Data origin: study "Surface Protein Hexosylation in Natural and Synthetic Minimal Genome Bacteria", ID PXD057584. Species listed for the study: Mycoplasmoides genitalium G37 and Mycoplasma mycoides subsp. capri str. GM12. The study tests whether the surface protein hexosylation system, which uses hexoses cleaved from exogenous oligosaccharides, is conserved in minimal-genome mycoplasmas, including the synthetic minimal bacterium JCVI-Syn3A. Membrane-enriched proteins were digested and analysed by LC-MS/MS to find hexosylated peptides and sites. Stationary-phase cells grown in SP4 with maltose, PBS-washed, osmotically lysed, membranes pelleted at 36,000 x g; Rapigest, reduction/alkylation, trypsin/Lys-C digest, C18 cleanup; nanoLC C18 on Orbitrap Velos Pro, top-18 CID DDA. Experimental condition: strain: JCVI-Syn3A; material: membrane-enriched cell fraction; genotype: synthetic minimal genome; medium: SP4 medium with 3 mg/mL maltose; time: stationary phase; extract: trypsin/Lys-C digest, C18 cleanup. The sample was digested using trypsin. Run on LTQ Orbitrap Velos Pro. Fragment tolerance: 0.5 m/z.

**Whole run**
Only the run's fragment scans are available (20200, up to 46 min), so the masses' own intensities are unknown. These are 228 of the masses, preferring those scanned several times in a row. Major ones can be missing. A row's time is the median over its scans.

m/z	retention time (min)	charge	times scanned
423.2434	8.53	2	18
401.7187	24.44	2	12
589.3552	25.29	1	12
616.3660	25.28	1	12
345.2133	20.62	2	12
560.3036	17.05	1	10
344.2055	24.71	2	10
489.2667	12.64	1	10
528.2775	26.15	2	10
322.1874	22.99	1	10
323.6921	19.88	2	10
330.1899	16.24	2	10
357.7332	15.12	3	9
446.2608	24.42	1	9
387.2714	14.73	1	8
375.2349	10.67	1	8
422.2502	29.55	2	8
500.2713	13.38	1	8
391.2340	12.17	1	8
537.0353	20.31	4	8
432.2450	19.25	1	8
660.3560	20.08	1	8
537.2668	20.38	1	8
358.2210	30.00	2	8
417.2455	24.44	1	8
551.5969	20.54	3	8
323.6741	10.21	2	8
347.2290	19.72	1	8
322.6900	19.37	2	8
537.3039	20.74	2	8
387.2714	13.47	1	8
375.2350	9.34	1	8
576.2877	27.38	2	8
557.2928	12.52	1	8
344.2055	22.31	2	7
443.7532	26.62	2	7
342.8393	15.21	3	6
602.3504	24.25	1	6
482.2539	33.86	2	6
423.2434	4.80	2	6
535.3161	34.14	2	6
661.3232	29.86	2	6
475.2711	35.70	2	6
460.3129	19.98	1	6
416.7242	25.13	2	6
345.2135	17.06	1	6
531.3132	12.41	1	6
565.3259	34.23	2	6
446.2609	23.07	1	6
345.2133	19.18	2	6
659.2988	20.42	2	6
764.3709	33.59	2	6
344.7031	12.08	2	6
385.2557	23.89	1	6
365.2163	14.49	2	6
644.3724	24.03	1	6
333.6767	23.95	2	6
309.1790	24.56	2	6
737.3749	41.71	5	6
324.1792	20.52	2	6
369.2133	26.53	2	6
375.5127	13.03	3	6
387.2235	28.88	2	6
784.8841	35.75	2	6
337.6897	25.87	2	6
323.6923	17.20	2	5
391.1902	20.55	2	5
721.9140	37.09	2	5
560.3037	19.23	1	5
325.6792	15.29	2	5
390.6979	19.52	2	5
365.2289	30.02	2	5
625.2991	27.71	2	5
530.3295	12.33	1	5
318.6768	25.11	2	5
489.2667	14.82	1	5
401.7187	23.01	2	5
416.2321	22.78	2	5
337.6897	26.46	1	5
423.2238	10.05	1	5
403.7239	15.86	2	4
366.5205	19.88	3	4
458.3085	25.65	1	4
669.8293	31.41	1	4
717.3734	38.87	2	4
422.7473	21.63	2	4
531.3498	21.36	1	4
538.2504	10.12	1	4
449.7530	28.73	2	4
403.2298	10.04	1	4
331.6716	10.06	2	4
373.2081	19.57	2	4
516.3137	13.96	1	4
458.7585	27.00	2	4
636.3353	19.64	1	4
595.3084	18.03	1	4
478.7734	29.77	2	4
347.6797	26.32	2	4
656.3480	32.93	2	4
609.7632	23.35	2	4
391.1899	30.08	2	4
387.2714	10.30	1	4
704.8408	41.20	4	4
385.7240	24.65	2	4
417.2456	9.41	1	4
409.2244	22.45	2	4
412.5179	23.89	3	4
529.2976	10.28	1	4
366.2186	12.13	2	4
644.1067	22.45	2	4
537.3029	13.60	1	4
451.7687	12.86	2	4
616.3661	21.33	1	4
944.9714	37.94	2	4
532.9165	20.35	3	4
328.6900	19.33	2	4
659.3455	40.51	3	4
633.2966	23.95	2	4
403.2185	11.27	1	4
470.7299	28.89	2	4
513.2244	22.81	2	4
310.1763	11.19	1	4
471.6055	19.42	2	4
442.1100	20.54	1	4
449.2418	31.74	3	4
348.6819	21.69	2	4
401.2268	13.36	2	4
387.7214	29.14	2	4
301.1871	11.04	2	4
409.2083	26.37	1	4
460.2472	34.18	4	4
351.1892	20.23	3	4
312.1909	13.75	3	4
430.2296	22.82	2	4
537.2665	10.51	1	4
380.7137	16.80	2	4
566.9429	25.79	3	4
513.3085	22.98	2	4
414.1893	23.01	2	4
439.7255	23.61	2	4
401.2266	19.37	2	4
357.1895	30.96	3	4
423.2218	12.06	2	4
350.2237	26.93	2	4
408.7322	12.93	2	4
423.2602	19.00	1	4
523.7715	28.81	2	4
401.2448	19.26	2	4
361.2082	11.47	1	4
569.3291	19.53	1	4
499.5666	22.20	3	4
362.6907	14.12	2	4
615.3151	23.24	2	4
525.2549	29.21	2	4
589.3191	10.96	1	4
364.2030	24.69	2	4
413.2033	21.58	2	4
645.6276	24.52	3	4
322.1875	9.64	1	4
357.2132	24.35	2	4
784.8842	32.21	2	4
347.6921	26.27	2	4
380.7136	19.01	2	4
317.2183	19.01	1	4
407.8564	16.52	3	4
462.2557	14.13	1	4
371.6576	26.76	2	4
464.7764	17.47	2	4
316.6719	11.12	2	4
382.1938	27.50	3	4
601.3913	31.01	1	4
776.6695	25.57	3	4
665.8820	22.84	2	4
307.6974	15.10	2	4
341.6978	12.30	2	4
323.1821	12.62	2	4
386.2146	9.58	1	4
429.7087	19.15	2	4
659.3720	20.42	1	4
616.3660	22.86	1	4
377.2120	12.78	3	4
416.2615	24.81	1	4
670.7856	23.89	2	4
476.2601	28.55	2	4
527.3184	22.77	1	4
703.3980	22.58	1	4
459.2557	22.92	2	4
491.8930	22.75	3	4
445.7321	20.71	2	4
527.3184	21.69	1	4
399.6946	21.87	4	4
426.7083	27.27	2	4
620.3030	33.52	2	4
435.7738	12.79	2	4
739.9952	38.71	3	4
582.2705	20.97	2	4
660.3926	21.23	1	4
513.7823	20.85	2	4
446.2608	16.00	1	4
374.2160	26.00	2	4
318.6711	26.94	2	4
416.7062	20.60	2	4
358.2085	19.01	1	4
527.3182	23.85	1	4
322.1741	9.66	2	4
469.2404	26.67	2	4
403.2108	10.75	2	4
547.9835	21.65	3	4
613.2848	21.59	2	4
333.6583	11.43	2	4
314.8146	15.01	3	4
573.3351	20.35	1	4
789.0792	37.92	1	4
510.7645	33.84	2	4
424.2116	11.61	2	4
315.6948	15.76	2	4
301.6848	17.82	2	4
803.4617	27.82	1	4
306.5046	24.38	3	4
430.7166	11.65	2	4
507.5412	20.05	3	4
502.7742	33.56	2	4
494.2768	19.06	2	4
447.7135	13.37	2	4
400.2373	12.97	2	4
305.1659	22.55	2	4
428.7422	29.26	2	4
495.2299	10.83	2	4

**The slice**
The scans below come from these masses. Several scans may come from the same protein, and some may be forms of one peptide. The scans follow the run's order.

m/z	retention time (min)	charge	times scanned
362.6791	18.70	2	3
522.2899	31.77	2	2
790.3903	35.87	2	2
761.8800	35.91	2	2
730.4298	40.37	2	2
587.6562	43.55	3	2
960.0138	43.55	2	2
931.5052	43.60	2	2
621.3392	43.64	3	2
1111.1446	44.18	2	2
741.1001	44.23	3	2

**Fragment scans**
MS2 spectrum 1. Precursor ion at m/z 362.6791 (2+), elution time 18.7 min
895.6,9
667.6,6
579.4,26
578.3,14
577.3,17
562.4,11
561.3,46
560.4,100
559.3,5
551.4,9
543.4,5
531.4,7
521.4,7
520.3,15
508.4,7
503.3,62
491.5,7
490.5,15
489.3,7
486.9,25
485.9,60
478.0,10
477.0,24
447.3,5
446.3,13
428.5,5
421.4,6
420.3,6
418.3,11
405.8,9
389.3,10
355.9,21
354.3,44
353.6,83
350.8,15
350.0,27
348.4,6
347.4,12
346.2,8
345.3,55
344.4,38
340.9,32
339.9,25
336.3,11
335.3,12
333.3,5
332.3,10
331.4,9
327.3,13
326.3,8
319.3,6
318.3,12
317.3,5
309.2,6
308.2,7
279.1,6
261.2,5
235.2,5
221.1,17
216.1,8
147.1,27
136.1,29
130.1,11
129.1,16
Peak identities: no assignments
Proposed peptide: no confident match

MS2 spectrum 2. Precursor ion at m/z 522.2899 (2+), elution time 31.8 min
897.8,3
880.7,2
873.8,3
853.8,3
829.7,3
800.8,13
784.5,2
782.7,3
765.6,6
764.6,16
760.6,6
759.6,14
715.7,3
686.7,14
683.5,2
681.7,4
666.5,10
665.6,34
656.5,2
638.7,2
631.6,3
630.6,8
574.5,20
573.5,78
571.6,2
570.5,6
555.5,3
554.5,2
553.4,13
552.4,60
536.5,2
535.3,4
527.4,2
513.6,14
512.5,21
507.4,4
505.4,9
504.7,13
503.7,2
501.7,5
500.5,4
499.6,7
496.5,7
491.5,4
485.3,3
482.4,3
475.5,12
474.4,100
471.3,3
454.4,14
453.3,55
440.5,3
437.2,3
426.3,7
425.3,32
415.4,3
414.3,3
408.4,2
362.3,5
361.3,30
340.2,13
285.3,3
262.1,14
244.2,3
Peak identities: 262.1 y2 +DK, 361.3 y3 +V, 474.4 y4 +I, 573.5 y5 +V, 686.7 y6 +L, 800.8 y7 +N, 471.3 b4, 570.5 b5 +V, 683.5 b6 +I, 555.5 y5-H2O, 340.2 b3-H2O, 453.3 b4-H2O, 552.4 b5-H2O, 665.6 b6-H2O, 764.6 b7-H2O, 880.7 b8-NH3, 362.3 y3 13C, 475.5 y4 13C, 571.6 b5 13C, 574.5 y5 13C
Proposed peptide: ENNLVIVDK - 0.99
Protein: Large ribosomal subunit protein uL4 (rplD, P61065, Mycoplasma mycoides)

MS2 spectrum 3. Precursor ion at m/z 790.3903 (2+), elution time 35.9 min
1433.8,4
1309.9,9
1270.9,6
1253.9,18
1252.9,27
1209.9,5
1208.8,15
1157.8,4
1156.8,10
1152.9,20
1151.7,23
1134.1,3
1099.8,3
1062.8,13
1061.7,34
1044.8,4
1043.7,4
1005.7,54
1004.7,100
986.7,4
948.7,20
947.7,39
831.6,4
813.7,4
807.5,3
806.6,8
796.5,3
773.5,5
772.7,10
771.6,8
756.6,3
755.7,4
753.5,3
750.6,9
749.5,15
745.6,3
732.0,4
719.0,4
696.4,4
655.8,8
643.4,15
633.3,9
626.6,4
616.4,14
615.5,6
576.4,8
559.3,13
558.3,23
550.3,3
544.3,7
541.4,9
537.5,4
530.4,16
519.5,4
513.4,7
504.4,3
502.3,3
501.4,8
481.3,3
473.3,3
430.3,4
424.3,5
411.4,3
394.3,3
Peak identities: 424.3 y3 +NYK, 537.5 y4 +I, 749.5 y6 +PD, 947.7 y8 +PT, 1004.7 y9 +G, 1151.7 y10 +F, 1252.9 y11 +T, 576.4 b6, 633.3 b7 +G, 831.6 b9 +PT, 1043.7 b11 +PD, 1156.8 b12 +I, 1270.9 b13 +N, 1433.8 b14 +Y, 519.5 y4-H2O, 986.7 y9-H2O, 411.4 b5-H2O, 558.3 b6-H2O, 615.5 b7-H2O, 813.7 b9-H2O, 750.6 y6 13C, 948.7 y8 13C, 1005.7 y9 13C, 1044.8 b11 13C, 1152.9 y10 13C, 1157.8 b12 13C, 1253.9 y11 13C
Proposed peptide: [Carbamidomethyl]-GGGVTFGPTPDINYK - 0.50
Protein: Large ribosomal subunit protein uL4 (rplD, P61065, Mycoplasma mycoides), if the peptide is right

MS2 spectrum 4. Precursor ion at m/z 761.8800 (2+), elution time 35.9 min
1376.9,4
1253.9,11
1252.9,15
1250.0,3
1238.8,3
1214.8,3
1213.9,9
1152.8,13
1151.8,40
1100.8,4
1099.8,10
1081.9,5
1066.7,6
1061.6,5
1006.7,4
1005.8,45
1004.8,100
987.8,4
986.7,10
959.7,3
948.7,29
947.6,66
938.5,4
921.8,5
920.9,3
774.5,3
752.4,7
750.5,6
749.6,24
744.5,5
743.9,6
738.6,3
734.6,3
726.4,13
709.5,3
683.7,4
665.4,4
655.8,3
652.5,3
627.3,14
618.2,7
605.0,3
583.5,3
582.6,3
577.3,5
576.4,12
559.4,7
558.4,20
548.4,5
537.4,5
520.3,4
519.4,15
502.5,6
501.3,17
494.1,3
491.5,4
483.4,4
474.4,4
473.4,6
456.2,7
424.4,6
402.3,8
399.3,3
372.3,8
Peak identities: 424.4 y3 +NYK, 537.4 y4 +I, 652.5 y5 +D, 749.6 y6 +P, 947.6 y8 +PT, 1004.8 y9 +G, 1151.8 y10 +F, 1252.9 y11 +T, 627.3 y11++, 372.3 b5, 519.4 b6 +F, 576.4 b7 +G, 774.5 b9 +PT, 986.7 b11 +PD, 1099.8 b12 +I, 1213.9 b13 +N, 1376.9 b14 +Y, 501.3 b6-H2O, 558.4 b7-H2O, 1081.9 b12-H2O, 491.5 a6, 502.5 b6-H2O 13C, 520.3 b6 13C, 559.4 b7-H2O 13C, 577.3 b7 13C, 750.5 y6 13C, 948.7 y8 13C, 1005.8 y9 13C, 1100.8 b12 13C, 1152.8 y10 13C, 1214.8 b13 13C, 1253.9 y11 13C
Proposed peptide: GGGVTFGPTPDINYK - 0.99
Protein: Large ribosomal subunit protein uL4 (rplD, P61065, Mycoplasma mycoides)

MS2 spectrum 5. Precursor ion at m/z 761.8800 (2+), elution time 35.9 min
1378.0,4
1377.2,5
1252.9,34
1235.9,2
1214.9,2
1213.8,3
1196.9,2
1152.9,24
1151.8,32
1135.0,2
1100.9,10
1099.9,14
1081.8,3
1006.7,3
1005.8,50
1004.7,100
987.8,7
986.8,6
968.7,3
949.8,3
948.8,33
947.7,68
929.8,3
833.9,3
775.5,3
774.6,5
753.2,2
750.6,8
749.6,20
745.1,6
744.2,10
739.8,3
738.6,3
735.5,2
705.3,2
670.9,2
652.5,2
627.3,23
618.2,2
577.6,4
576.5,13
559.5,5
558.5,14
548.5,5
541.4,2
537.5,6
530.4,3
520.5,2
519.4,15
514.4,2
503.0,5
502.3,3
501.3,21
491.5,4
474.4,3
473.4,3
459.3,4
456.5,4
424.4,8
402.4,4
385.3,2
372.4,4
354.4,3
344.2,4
Same precursor as scan 4 and at about the same time. The peaks in common include that scan's y4, y5, y6, y8, y9, y10, y11 and y11++.
Peak identities: 424.4 y3 +NYK, 537.5 y4 +I, 652.5 y5 +D, 749.6 y6 +P, 947.7 y8 +PT, 1004.7 y9 +G, 503.0 y9++, 1151.8 y10 +F, 1252.9 y11 +T, 627.3 y11++, 372.4 b5, 519.4 b6 +F, 576.5 b7 +G, 774.6 b9 +PT, 1099.9 b12 +PDI, 1213.8 b13 +N, 929.8 y8-H2O, 1235.9 y11-NH3, 354.4 b5-H2O, 501.3 b6-H2O, 558.5 b7-H2O, 968.7 b11-H2O, 1081.8 b12-H2O, 491.5 a6, 548.5 a7, 502.3 b6-H2O 13C, 559.5 b7-H2O 13C, 577.6 b7 13C, 750.6 y6 13C, 775.5 b9 13C, 948.8 y8 13C, 1005.8 y9 13C, 1100.9 b12 13C, 1152.9 y10 13C, 1214.9 b13 13C
Proposed peptide: GGGVTFGPTPDINYK - 0.99
Protein: Large ribosomal subunit protein uL4 (rplD, P61065, Mycoplasma mycoides)

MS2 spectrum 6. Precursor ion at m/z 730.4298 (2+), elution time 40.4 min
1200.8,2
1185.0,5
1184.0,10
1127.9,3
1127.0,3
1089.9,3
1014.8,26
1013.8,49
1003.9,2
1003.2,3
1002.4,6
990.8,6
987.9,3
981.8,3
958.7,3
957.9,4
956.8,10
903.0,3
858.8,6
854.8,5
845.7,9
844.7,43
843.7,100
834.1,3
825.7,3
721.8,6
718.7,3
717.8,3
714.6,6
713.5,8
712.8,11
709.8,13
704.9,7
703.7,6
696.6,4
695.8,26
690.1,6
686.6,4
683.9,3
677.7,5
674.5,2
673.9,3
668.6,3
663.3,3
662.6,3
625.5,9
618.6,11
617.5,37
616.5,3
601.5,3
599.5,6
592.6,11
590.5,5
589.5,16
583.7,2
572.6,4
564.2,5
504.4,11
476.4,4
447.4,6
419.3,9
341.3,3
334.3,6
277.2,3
Peak identities: 843.7 y8, 956.8 y9 +L, 1013.8 y10 +G, 1184.0 y12 +GI, 592.6 y12++, 334.3 b3 +IYG, 447.4 b4 +I, 504.4 b5 +G, 617.5 b6 +L, 714.6 b7 +P, 1200.8 b12, 825.7 y8-H2O, 599.5 b6-H2O, 419.3 a4, 476.4 a5, 589.5 a6, 686.6 a7, 618.6 b6 13C, 844.7 y8 13C, 957.9 y9 13C, 1185.0 y12 13C
Proposed peptide: IYGIGLPTAQSVLK - 0.99
Protein: Small ribosomal subunit protein uS13 (rpsM, Q6MSP7, Mycoplasma mycoides)

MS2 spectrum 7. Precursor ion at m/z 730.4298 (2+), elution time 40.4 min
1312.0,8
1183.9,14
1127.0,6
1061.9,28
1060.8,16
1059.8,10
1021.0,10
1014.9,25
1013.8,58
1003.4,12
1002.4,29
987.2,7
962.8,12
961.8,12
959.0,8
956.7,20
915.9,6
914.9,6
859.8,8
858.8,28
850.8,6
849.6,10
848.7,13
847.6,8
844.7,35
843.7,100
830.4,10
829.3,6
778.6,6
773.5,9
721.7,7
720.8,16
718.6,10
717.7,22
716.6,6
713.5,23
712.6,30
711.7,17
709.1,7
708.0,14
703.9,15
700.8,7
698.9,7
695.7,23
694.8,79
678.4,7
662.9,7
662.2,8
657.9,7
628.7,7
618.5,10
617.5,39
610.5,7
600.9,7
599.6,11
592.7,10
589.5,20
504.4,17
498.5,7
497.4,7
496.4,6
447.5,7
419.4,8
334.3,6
Same precursor as scan 6 and at about the same time. Recurring here: scan 6's b4, b5, b6, y8, y9, y10, y12 and y12++.
Peak identities: 843.7 y8, 956.7 y9 +L, 1013.8 y10 +G, 1127.0 y11 +I, 1183.9 y12 +G, 592.7 y12++, 334.3 b3 +IYG, 447.5 b4 +I, 504.4 b5 +G, 617.5 b6 +L, 628.7 y6-NH3, 599.6 b6-H2O, 419.4 a4, 589.5 a6, 618.5 b6 13C, 844.7 y8 13C, 1014.9 y10 13C
Proposed peptide: IYGIGLPTAQSVLK - 0.80
Protein: Small ribosomal subunit protein uS13 (rpsM, Q6MSP7, Mycoplasma mycoides), if the peptide is right

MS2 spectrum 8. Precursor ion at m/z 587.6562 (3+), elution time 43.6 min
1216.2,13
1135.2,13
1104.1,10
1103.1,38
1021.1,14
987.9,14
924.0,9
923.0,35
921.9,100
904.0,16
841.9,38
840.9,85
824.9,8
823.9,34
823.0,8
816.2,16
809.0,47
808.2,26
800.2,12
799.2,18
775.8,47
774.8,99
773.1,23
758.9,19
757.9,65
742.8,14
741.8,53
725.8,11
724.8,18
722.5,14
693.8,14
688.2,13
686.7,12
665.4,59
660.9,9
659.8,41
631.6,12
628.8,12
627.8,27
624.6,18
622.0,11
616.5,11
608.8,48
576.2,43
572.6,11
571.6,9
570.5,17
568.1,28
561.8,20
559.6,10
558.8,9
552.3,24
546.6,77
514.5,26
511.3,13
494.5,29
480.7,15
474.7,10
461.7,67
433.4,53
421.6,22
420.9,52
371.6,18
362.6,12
Peak identities: 433.4 y4, 546.6 y5 +L, 659.8 y6 +L, 774.8 y7 +D, 921.9 y8 +F, 461.7 y8++, 1021.1 y9 +V, 568.1 y10++ +N, 624.6 y11++ +L, 514.5 b5, 627.8 b6 +L, 741.8 b7 +N, 840.9 b8 +V, 420.9 b8++, 987.9 b9 +F, 552.3 b10++ +D, 608.8 b11++ +L, 808.2 b15++, 724.8 b7-NH3, 628.8 b6 13C, 660.9 y6 13C, 725.8 b7-NH3 13C, 742.8 b7 13C, 775.8 y7 13C, 841.9 b8 13C, 923.0 y8 13C
Proposed peptide: ISANQLNVFDLLNATK - 0.99
Protein: Large ribosomal subunit protein uL4 (rplD, P61065, Mycoplasma mycoides)

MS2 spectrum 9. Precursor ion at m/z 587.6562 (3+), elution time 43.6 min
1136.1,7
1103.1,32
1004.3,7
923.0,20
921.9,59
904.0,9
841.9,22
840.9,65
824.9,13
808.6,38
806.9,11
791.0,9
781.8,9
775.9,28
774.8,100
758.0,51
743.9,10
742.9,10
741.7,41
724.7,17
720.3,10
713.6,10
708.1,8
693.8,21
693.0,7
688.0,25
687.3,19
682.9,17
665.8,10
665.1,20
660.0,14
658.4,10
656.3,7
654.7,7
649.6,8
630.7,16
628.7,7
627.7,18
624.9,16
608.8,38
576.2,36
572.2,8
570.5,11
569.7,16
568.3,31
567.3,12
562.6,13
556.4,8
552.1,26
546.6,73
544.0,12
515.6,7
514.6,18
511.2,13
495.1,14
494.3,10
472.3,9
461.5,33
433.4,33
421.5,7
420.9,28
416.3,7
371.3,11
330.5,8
The same precursor as scan 8 and at about the same time. The peaks in common include scan 8's b8, b10++, b11++, y4, y5, y7, y8 and y8++.
Peak identities: 433.4 y4, 546.6 y5 +L, 330.5 y6++ +L, 774.8 y7 +D, 921.9 y8 +F, 461.5 y8++, 511.2 y9++ +V, 824.9 y15++, 514.6 b5, 627.7 b6 +L, 741.7 b7 +N, 840.9 b8 +V, 552.1 b10++ +FD, 608.8 b11++ +L, 665.1 b12++ +L, 724.7 b7-NH3, 656.3 b12-H2O++, 515.6 b5 13C, 628.7 b6 13C, 742.9 b7 13C, 775.9 y7 13C, 841.9 b8 13C, 923.0 y8 13C
Proposed peptide: ISANQLNVFDLLNATK - 0.99
Protein: Large ribosomal subunit protein uL4 (rplD, P61065, Mycoplasma mycoides)

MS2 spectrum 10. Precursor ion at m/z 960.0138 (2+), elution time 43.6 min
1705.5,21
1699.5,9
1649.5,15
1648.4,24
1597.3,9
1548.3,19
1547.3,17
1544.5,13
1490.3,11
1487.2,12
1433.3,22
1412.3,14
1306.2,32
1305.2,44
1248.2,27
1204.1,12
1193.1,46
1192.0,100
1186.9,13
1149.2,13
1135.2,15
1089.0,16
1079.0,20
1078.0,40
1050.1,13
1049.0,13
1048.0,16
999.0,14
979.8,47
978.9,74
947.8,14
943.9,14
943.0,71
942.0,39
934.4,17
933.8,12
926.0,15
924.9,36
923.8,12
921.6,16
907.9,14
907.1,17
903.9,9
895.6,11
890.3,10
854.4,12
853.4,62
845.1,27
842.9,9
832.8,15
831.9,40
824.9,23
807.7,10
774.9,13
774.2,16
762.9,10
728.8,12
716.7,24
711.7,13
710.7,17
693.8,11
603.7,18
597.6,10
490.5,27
Peak identities: no assignments
Proposed peptide: none found

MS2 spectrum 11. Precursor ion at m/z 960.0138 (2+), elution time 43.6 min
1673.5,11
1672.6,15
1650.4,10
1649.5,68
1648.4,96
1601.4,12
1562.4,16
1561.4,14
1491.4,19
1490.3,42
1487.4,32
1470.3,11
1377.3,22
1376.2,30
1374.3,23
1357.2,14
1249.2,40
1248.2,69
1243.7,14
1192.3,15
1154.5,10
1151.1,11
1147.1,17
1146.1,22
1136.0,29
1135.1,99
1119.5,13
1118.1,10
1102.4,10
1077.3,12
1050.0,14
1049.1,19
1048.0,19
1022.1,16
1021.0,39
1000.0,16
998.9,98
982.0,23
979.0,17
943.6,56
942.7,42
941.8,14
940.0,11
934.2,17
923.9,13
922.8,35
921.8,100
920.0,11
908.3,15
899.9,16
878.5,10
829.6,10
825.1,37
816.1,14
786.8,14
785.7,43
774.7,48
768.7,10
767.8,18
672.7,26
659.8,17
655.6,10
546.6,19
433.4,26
Peak identities: 433.4 y4, 546.6 y5 +L, 659.8 y6 +L, 774.7 y7 +D, 921.8 y8 +F, 1021.0 y9 +V, 1135.1 y10 +N, 1248.2 y11 +L, 1376.2 y12 +Q, 672.7 b6, 785.7 b7 +L, 899.9 b8 +N, 998.9 b9 +V, 1146.1 b10 +F, 655.6 b6-NH3, 767.8 b7-H2O, 982.0 b9-NH3, 786.8 b7 13C, 922.8 y8 13C, 1000.0 b9 13C, 1022.1 y9 13C, 1136.0 y10 13C, 1147.1 b10 13C, 1249.2 y11 13C, 1377.3 y12 13C
Proposed peptide: [Carbamidomethyl]-TISANQLNVFDLLNATK - 0.35
Protein: Large ribosomal subunit protein uL4 (rplD, P61065, Mycoplasma mycoides), if the peptide is right

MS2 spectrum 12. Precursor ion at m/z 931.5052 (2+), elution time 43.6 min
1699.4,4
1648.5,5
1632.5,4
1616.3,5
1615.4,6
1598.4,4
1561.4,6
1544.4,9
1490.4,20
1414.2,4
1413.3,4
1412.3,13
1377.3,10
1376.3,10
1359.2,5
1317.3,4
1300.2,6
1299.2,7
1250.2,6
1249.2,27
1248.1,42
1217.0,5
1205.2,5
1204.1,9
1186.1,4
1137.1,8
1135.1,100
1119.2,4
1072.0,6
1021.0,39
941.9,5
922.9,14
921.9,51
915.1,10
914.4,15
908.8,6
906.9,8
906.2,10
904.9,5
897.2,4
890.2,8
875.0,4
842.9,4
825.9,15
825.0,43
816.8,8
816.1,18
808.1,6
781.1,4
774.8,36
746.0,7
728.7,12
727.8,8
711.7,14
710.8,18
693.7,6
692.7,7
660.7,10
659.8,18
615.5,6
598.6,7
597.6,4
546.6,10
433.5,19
Against scan 8, the neutral mass is about 101.05 Da heavier. Recurring here: scan 8's y4, y5, y6, y7, y8 and y9. Moved by the same mass: that scan's b5 to 615.5 (b6 here), b6 to 728.7 (b7 here), b7 to 842.9 (b8 here), b8 to 941.9 (b9 here).
Peak identities: 433.5 y4, 546.6 y5 +L, 659.8 y6 +L, 774.8 y7 +D, 921.9 y8 +F, 1021.0 y9 +V, 1135.1 y10 +N, 1248.1 y11 +L, 615.5 b6, 728.7 b7 +L, 842.9 b8 +N, 941.9 b9 +V, 1204.1 b11 +FD, 904.9 y8-NH3, 1359.2 y12-NH3, 597.6 b6-H2O, 598.6 b6-NH3, 710.8 b7-H2O, 1072.0 b10-NH3, 660.7 y6 13C, 1205.2 b11 13C, 1249.2 y11 13C
Proposed peptide: TISANQLNVFDLLNATK - 0.99
Protein: Large ribosomal subunit protein uL4 (rplD, P61065, Mycoplasma mycoides)

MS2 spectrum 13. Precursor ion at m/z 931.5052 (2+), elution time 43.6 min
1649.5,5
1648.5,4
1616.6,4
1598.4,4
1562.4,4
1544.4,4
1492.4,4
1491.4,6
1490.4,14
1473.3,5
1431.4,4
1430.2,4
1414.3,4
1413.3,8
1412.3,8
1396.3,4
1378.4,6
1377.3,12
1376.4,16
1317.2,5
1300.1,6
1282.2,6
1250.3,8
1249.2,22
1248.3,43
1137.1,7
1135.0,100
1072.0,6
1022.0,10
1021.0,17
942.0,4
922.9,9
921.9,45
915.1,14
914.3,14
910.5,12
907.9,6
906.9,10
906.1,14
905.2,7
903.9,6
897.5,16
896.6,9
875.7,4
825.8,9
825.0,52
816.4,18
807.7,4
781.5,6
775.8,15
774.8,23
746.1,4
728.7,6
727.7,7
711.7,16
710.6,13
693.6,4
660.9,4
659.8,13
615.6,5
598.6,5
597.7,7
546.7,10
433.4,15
Same precursor as scan 12 and at about the same time. Recurring here: that scan's b9, y4, y5, y6, y7, y8, y9 and y10.
Peak identities: 433.4 y4, 546.7 y5 +L, 659.8 y6 +L, 774.8 y7 +D, 921.9 y8 +F, 1021.0 y9 +V, 1135.0 y10 +N, 615.6 b6, 942.0 b9 +LNV, 1430.2 b13, 903.9 y8-H2O, 597.7 b6-H2O, 710.6 b7-H2O, 711.7 b7-NH3, 1072.0 b10-NH3, 1300.1 b12-NH3, 1412.3 b13-H2O, 660.9 y6 13C, 775.8 y7 13C, 1022.0 y9 13C, 1431.4 b13 13C
Proposed peptide: TISANQLNVFDLLNATK - 0.99
Protein: Large ribosomal subunit protein uL4 (rplD, P61065, Mycoplasma mycoides)

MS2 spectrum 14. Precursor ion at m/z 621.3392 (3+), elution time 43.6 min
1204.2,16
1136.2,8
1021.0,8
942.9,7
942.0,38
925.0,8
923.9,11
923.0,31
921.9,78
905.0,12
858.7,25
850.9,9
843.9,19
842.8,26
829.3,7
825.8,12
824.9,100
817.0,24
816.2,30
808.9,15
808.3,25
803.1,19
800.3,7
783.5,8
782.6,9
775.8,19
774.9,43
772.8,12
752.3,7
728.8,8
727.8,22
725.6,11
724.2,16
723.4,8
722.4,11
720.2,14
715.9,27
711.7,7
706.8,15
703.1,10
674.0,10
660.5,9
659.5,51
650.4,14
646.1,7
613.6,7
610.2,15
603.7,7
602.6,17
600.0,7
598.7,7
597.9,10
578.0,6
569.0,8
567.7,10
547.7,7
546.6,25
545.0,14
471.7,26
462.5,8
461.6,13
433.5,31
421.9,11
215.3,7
Same neutral mass as scan 12, in a different charge state and at about the same time. The peaks in common include that scan's b8, b9, y4, y5, y7, y8 and y9.
Peak identities: 433.5 y4, 546.6 y5 +L, 774.9 y7 +DL, 921.9 y8 +F, 461.6 y8++, 1021.0 y9 +V, 215.3 b2 +TI, 842.8 b8, 942.0 b9 +V, 471.7 b9++, 545.0 b10++ +F, 602.6 b11++ +D, 715.9 b13++ +LL, 808.3 b15++ +NA, 858.7 b16++ +T, 711.7 b7-NH3, 706.8 b13-H2O++, 547.7 y5 13C, 775.8 y7 13C, 923.0 y8 13C, 942.9 b9 13C
Proposed peptide: TISANQLNVFDLLNATK - 0.99
Protein: Large ribosomal subunit protein uL4 (rplD, P61065, Mycoplasma mycoides)

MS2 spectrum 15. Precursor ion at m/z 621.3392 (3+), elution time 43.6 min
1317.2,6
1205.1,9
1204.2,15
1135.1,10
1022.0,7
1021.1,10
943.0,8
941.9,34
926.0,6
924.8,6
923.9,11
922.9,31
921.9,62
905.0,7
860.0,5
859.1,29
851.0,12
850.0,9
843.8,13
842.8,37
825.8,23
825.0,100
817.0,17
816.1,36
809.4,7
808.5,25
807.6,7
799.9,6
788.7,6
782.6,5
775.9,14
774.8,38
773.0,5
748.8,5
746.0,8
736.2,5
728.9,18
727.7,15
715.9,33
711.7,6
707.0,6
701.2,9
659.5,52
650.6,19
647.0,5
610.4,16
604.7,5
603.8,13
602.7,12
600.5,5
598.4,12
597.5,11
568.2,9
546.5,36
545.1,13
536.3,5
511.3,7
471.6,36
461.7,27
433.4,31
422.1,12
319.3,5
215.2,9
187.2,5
The same precursor as scan 14 and at about the same time. The peaks in common include scan 14's b9++, b10++, b11++, y4, y5, y7, y8 and y8++.
Peak identities: 319.3 y3 +ATK, 433.4 y4 +N, 546.5 y5 +L, 774.8 y7 +DL, 921.9 y8 +F, 461.7 y8++, 568.2 y10++ +NV, 728.9 b7, 842.8 b8 +N, 422.1 b8++, 941.9 b9 +V, 471.6 b9++, 545.1 b10++ +F, 602.7 b11++ +D, 1317.2 b12 +L, 597.5 b6-H2O, 598.4 b6-NH3, 711.7 b7-NH3, 536.3 b10-H2O++, 775.9 y7 13C, 843.8 b8 13C, 922.9 y8 13C, 943.0 b9 13C
Proposed peptide: TISANQLNVFDLLNATK - 0.99
Protein: Large ribosomal subunit protein uL4 (rplD, P61065, Mycoplasma mycoides)

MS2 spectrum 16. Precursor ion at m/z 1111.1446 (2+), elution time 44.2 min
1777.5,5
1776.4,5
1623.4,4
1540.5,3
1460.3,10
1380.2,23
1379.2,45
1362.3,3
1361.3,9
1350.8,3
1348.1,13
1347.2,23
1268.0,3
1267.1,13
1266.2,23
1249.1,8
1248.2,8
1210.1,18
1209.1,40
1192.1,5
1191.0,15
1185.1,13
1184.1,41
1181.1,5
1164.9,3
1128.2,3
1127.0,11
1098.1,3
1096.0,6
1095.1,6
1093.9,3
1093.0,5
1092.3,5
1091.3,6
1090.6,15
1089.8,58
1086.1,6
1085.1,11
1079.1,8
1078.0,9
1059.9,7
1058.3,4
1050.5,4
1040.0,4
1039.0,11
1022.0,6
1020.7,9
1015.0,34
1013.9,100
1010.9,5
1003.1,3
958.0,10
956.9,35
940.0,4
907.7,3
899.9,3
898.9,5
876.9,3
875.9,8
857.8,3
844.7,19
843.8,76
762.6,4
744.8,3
Relative to scan 6, this peptide measures about 761.43 Da heavier. Shared peaks include that scan's y8, y9, y10 and y12. Shifted by that mass: scan 6's b3 to 1096.0 (b10 here), b4 to 1209.1 (b11 here), b5 to 1266.2 (b12 here), b6 to 1379.2 (b13 here).
Peak identities: 843.8 y8, 956.9 y9 +L, 1013.9 y10 +G, 1127.0 y11 +I, 1184.1 y12 +G, 1347.2 y13 +Y, 1460.3 y14 +I, 1623.4 y15 +Y, 875.9 b8, 1039.0 b9 +Y, 1096.0 b10 +G, 1209.1 b11 +I, 1266.2 b12 +G, 1379.2 b13 +L, 1776.4 b17, 940.0 y9-NH3, 744.8 b7-H2O, 857.8 b8-H2O, 1078.0 b10-H2O, 1191.0 b11-H2O, 1248.2 b12-H2O, 1361.3 b13-H2O, 1010.9 a9, 1181.1 a11, 844.7 y8 13C, 876.9 b8 13C, 958.0 y9 13C, 1015.0 y10 13C, 1040.0 b9 13C, 1079.1 b10-H2O 13C, 1128.2 y11 13C, 1185.1 y12 13C, 1210.1 b11 13C, 1267.1 b12 13C, 1348.1 y13 13C, 1362.3 b13-H2O 13C, 1380.2 b13 13C, 1777.5 b17 13C
Proposed peptide: VVVSLTYIYGIGLPTAQSVLK - 0.90
Protein: Small ribosomal subunit protein uS13 (rpsM, Q6MSP7, Mycoplasma mycoides)

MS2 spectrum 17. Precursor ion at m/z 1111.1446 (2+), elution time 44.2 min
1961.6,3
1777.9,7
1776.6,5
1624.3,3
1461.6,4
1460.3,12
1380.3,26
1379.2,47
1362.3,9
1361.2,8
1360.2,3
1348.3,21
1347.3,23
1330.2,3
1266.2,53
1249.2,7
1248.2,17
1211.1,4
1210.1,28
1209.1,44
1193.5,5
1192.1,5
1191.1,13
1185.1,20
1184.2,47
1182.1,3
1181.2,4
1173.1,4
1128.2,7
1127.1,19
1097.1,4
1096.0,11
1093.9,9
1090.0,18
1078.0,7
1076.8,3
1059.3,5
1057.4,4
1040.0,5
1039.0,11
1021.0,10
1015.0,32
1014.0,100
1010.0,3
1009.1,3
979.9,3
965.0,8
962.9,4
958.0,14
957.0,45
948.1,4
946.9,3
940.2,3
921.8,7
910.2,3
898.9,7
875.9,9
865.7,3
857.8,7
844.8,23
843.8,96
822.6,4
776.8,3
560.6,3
The same precursor as scan 16 and at about the same time. Shared peaks include scan 16's b12, b13, y8, y9, y10, y11, y12 and y14.
Peak identities: 843.8 y8, 957.0 y9 +L, 1014.0 y10 +G, 1127.1 y11 +I, 1184.2 y12 +G, 1460.3 y14 +IY, 962.9 y18++, 875.9 b8, 1039.0 b9 +Y, 1096.0 b10 +G, 1209.1 b11 +I, 1266.2 b12 +G, 1379.2 b13 +L, 1330.2 y13-NH3, 857.8 b8-H2O, 1021.0 b9-H2O, 1078.0 b10-H2O, 1191.1 b11-H2O, 1361.2 b13-H2O, 844.8 y8 13C, 958.0 y9 13C, 1015.0 y10 13C, 1040.0 b9 13C, 1097.1 b10 13C, 1128.2 y11 13C, 1185.1 y12 13C, 1210.1 b11 13C, 1380.3 b13 13C
Proposed peptide: VVVSLTYIYGIGLPTAQSVLK - 0.90
Protein: Small ribosomal subunit protein uS13 (rpsM, Q6MSP7, Mycoplasma mycoides)

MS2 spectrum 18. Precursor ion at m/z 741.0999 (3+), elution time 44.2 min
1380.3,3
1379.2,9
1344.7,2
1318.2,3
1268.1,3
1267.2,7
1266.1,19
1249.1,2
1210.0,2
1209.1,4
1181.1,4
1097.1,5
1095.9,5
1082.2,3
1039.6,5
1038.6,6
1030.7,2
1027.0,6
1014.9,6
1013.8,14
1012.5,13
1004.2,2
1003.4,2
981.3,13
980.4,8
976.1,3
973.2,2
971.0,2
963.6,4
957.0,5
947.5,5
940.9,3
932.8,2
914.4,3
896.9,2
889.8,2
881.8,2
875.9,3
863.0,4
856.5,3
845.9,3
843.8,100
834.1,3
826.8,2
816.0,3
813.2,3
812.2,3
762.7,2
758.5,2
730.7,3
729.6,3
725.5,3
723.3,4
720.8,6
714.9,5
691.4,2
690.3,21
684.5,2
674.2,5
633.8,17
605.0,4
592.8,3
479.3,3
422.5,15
Same neutral mass as scan 16, at another charge and at about the same time. Recurring here: scan 16's b8, b10, b11, b12, b13, y8 and y10.
Peak identities: 843.8 y8, 422.5 y8++, 1013.8 y10 +GL, 592.8 y12++ +GI, 674.2 y13++ +Y, 1012.5 y19++, 762.7 b7, 875.9 b8 +I, 1095.9 b10 +YG, 1209.1 b11 +I, 1266.1 b12 +G, 633.8 b12++, 1379.2 b13 +L, 690.3 b13++, 826.8 y8-NH3, 1014.9 y10 13C, 1210.0 b11 13C, 1267.2 b12 13C, 1380.3 b13 13C
Proposed peptide: VVVSLTYIYGIGLPTAQSVLK - 0.90
Protein: Small ribosomal subunit protein uS13 (rpsM, Q6MSP7, Mycoplasma mycoides)

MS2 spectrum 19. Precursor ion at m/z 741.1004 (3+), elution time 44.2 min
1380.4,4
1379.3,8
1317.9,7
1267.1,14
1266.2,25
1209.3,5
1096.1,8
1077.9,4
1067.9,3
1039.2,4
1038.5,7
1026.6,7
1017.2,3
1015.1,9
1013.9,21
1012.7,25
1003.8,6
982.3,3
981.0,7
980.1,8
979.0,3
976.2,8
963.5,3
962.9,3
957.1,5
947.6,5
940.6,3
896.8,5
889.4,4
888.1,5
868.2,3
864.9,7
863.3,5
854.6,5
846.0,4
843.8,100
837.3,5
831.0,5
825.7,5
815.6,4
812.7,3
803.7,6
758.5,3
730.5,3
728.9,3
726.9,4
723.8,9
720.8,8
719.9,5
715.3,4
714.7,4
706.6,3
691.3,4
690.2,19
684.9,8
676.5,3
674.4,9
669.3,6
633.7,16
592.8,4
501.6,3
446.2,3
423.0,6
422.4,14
The same precursor as scan 18 and at about the same time. Recurring here: that scan's b10, b12, b12++, b13, b13++, y8 and y12++.
Peak identities: 843.8 y8, 957.1 y9 +L, 592.8 y12++ +GIG, 962.9 y18++, 1096.1 b10, 1266.2 b12 +IG, 633.7 b12++, 1379.3 b13 +L, 690.2 b13++, 1038.5 b20++, 1267.1 b12 13C, 1380.4 b13 13C
Proposed peptide: VVVSLTYIYGIGLPTAQSVLK - 0.90
Protein: Small ribosomal subunit protein uS13 (rpsM, Q6MSP7, Mycoplasma mycoides)

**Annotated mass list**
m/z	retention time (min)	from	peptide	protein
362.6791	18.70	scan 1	unlabelled	-
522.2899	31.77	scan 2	ENNLVIVDK	rplD
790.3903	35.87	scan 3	[Carbamidomethyl]-GGGVTFGPTPDINYK (uncertain)	rplD, if the peptide is right
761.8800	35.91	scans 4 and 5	GGGVTFGPTPDINYK	rplD
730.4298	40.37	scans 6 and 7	IYGIGLPTAQSVLK	rpsM
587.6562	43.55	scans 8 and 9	ISANQLNVFDLLNATK	rplD
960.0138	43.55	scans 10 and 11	[Carbamidomethyl]-TISANQLNVFDLLNATK (only a guess)	rplD, if the peptide is right
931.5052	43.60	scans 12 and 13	TISANQLNVFDLLNATK	rplD
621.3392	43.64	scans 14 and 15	TISANQLNVFDLLNATK	rplD
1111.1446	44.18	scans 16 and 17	VVVSLTYIYGIGLPTAQSVLK	rpsM
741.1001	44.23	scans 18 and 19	VVVSLTYIYGIGLPTAQSVLK	rpsM

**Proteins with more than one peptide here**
- Scans 2, 4, 5, 8, 9, 12, 13, 14 and 15: 4 peptides of Large ribosomal subunit protein uL4 (rplD, P61065, Mycoplasma mycoides). These scans cover residues 84-98, 120-128 and 176-192 of its 208 residues. Scans 3 and 11 may belong here too.
- Scans 6, 16, 17, 18 and 19: 2 peptides of Small ribosomal subunit protein uS13 (rpsM, Q6MSP7, Mycoplasma mycoides). These scans cover residues 15-35 of its 121 residues. Scan 7 may belong here too.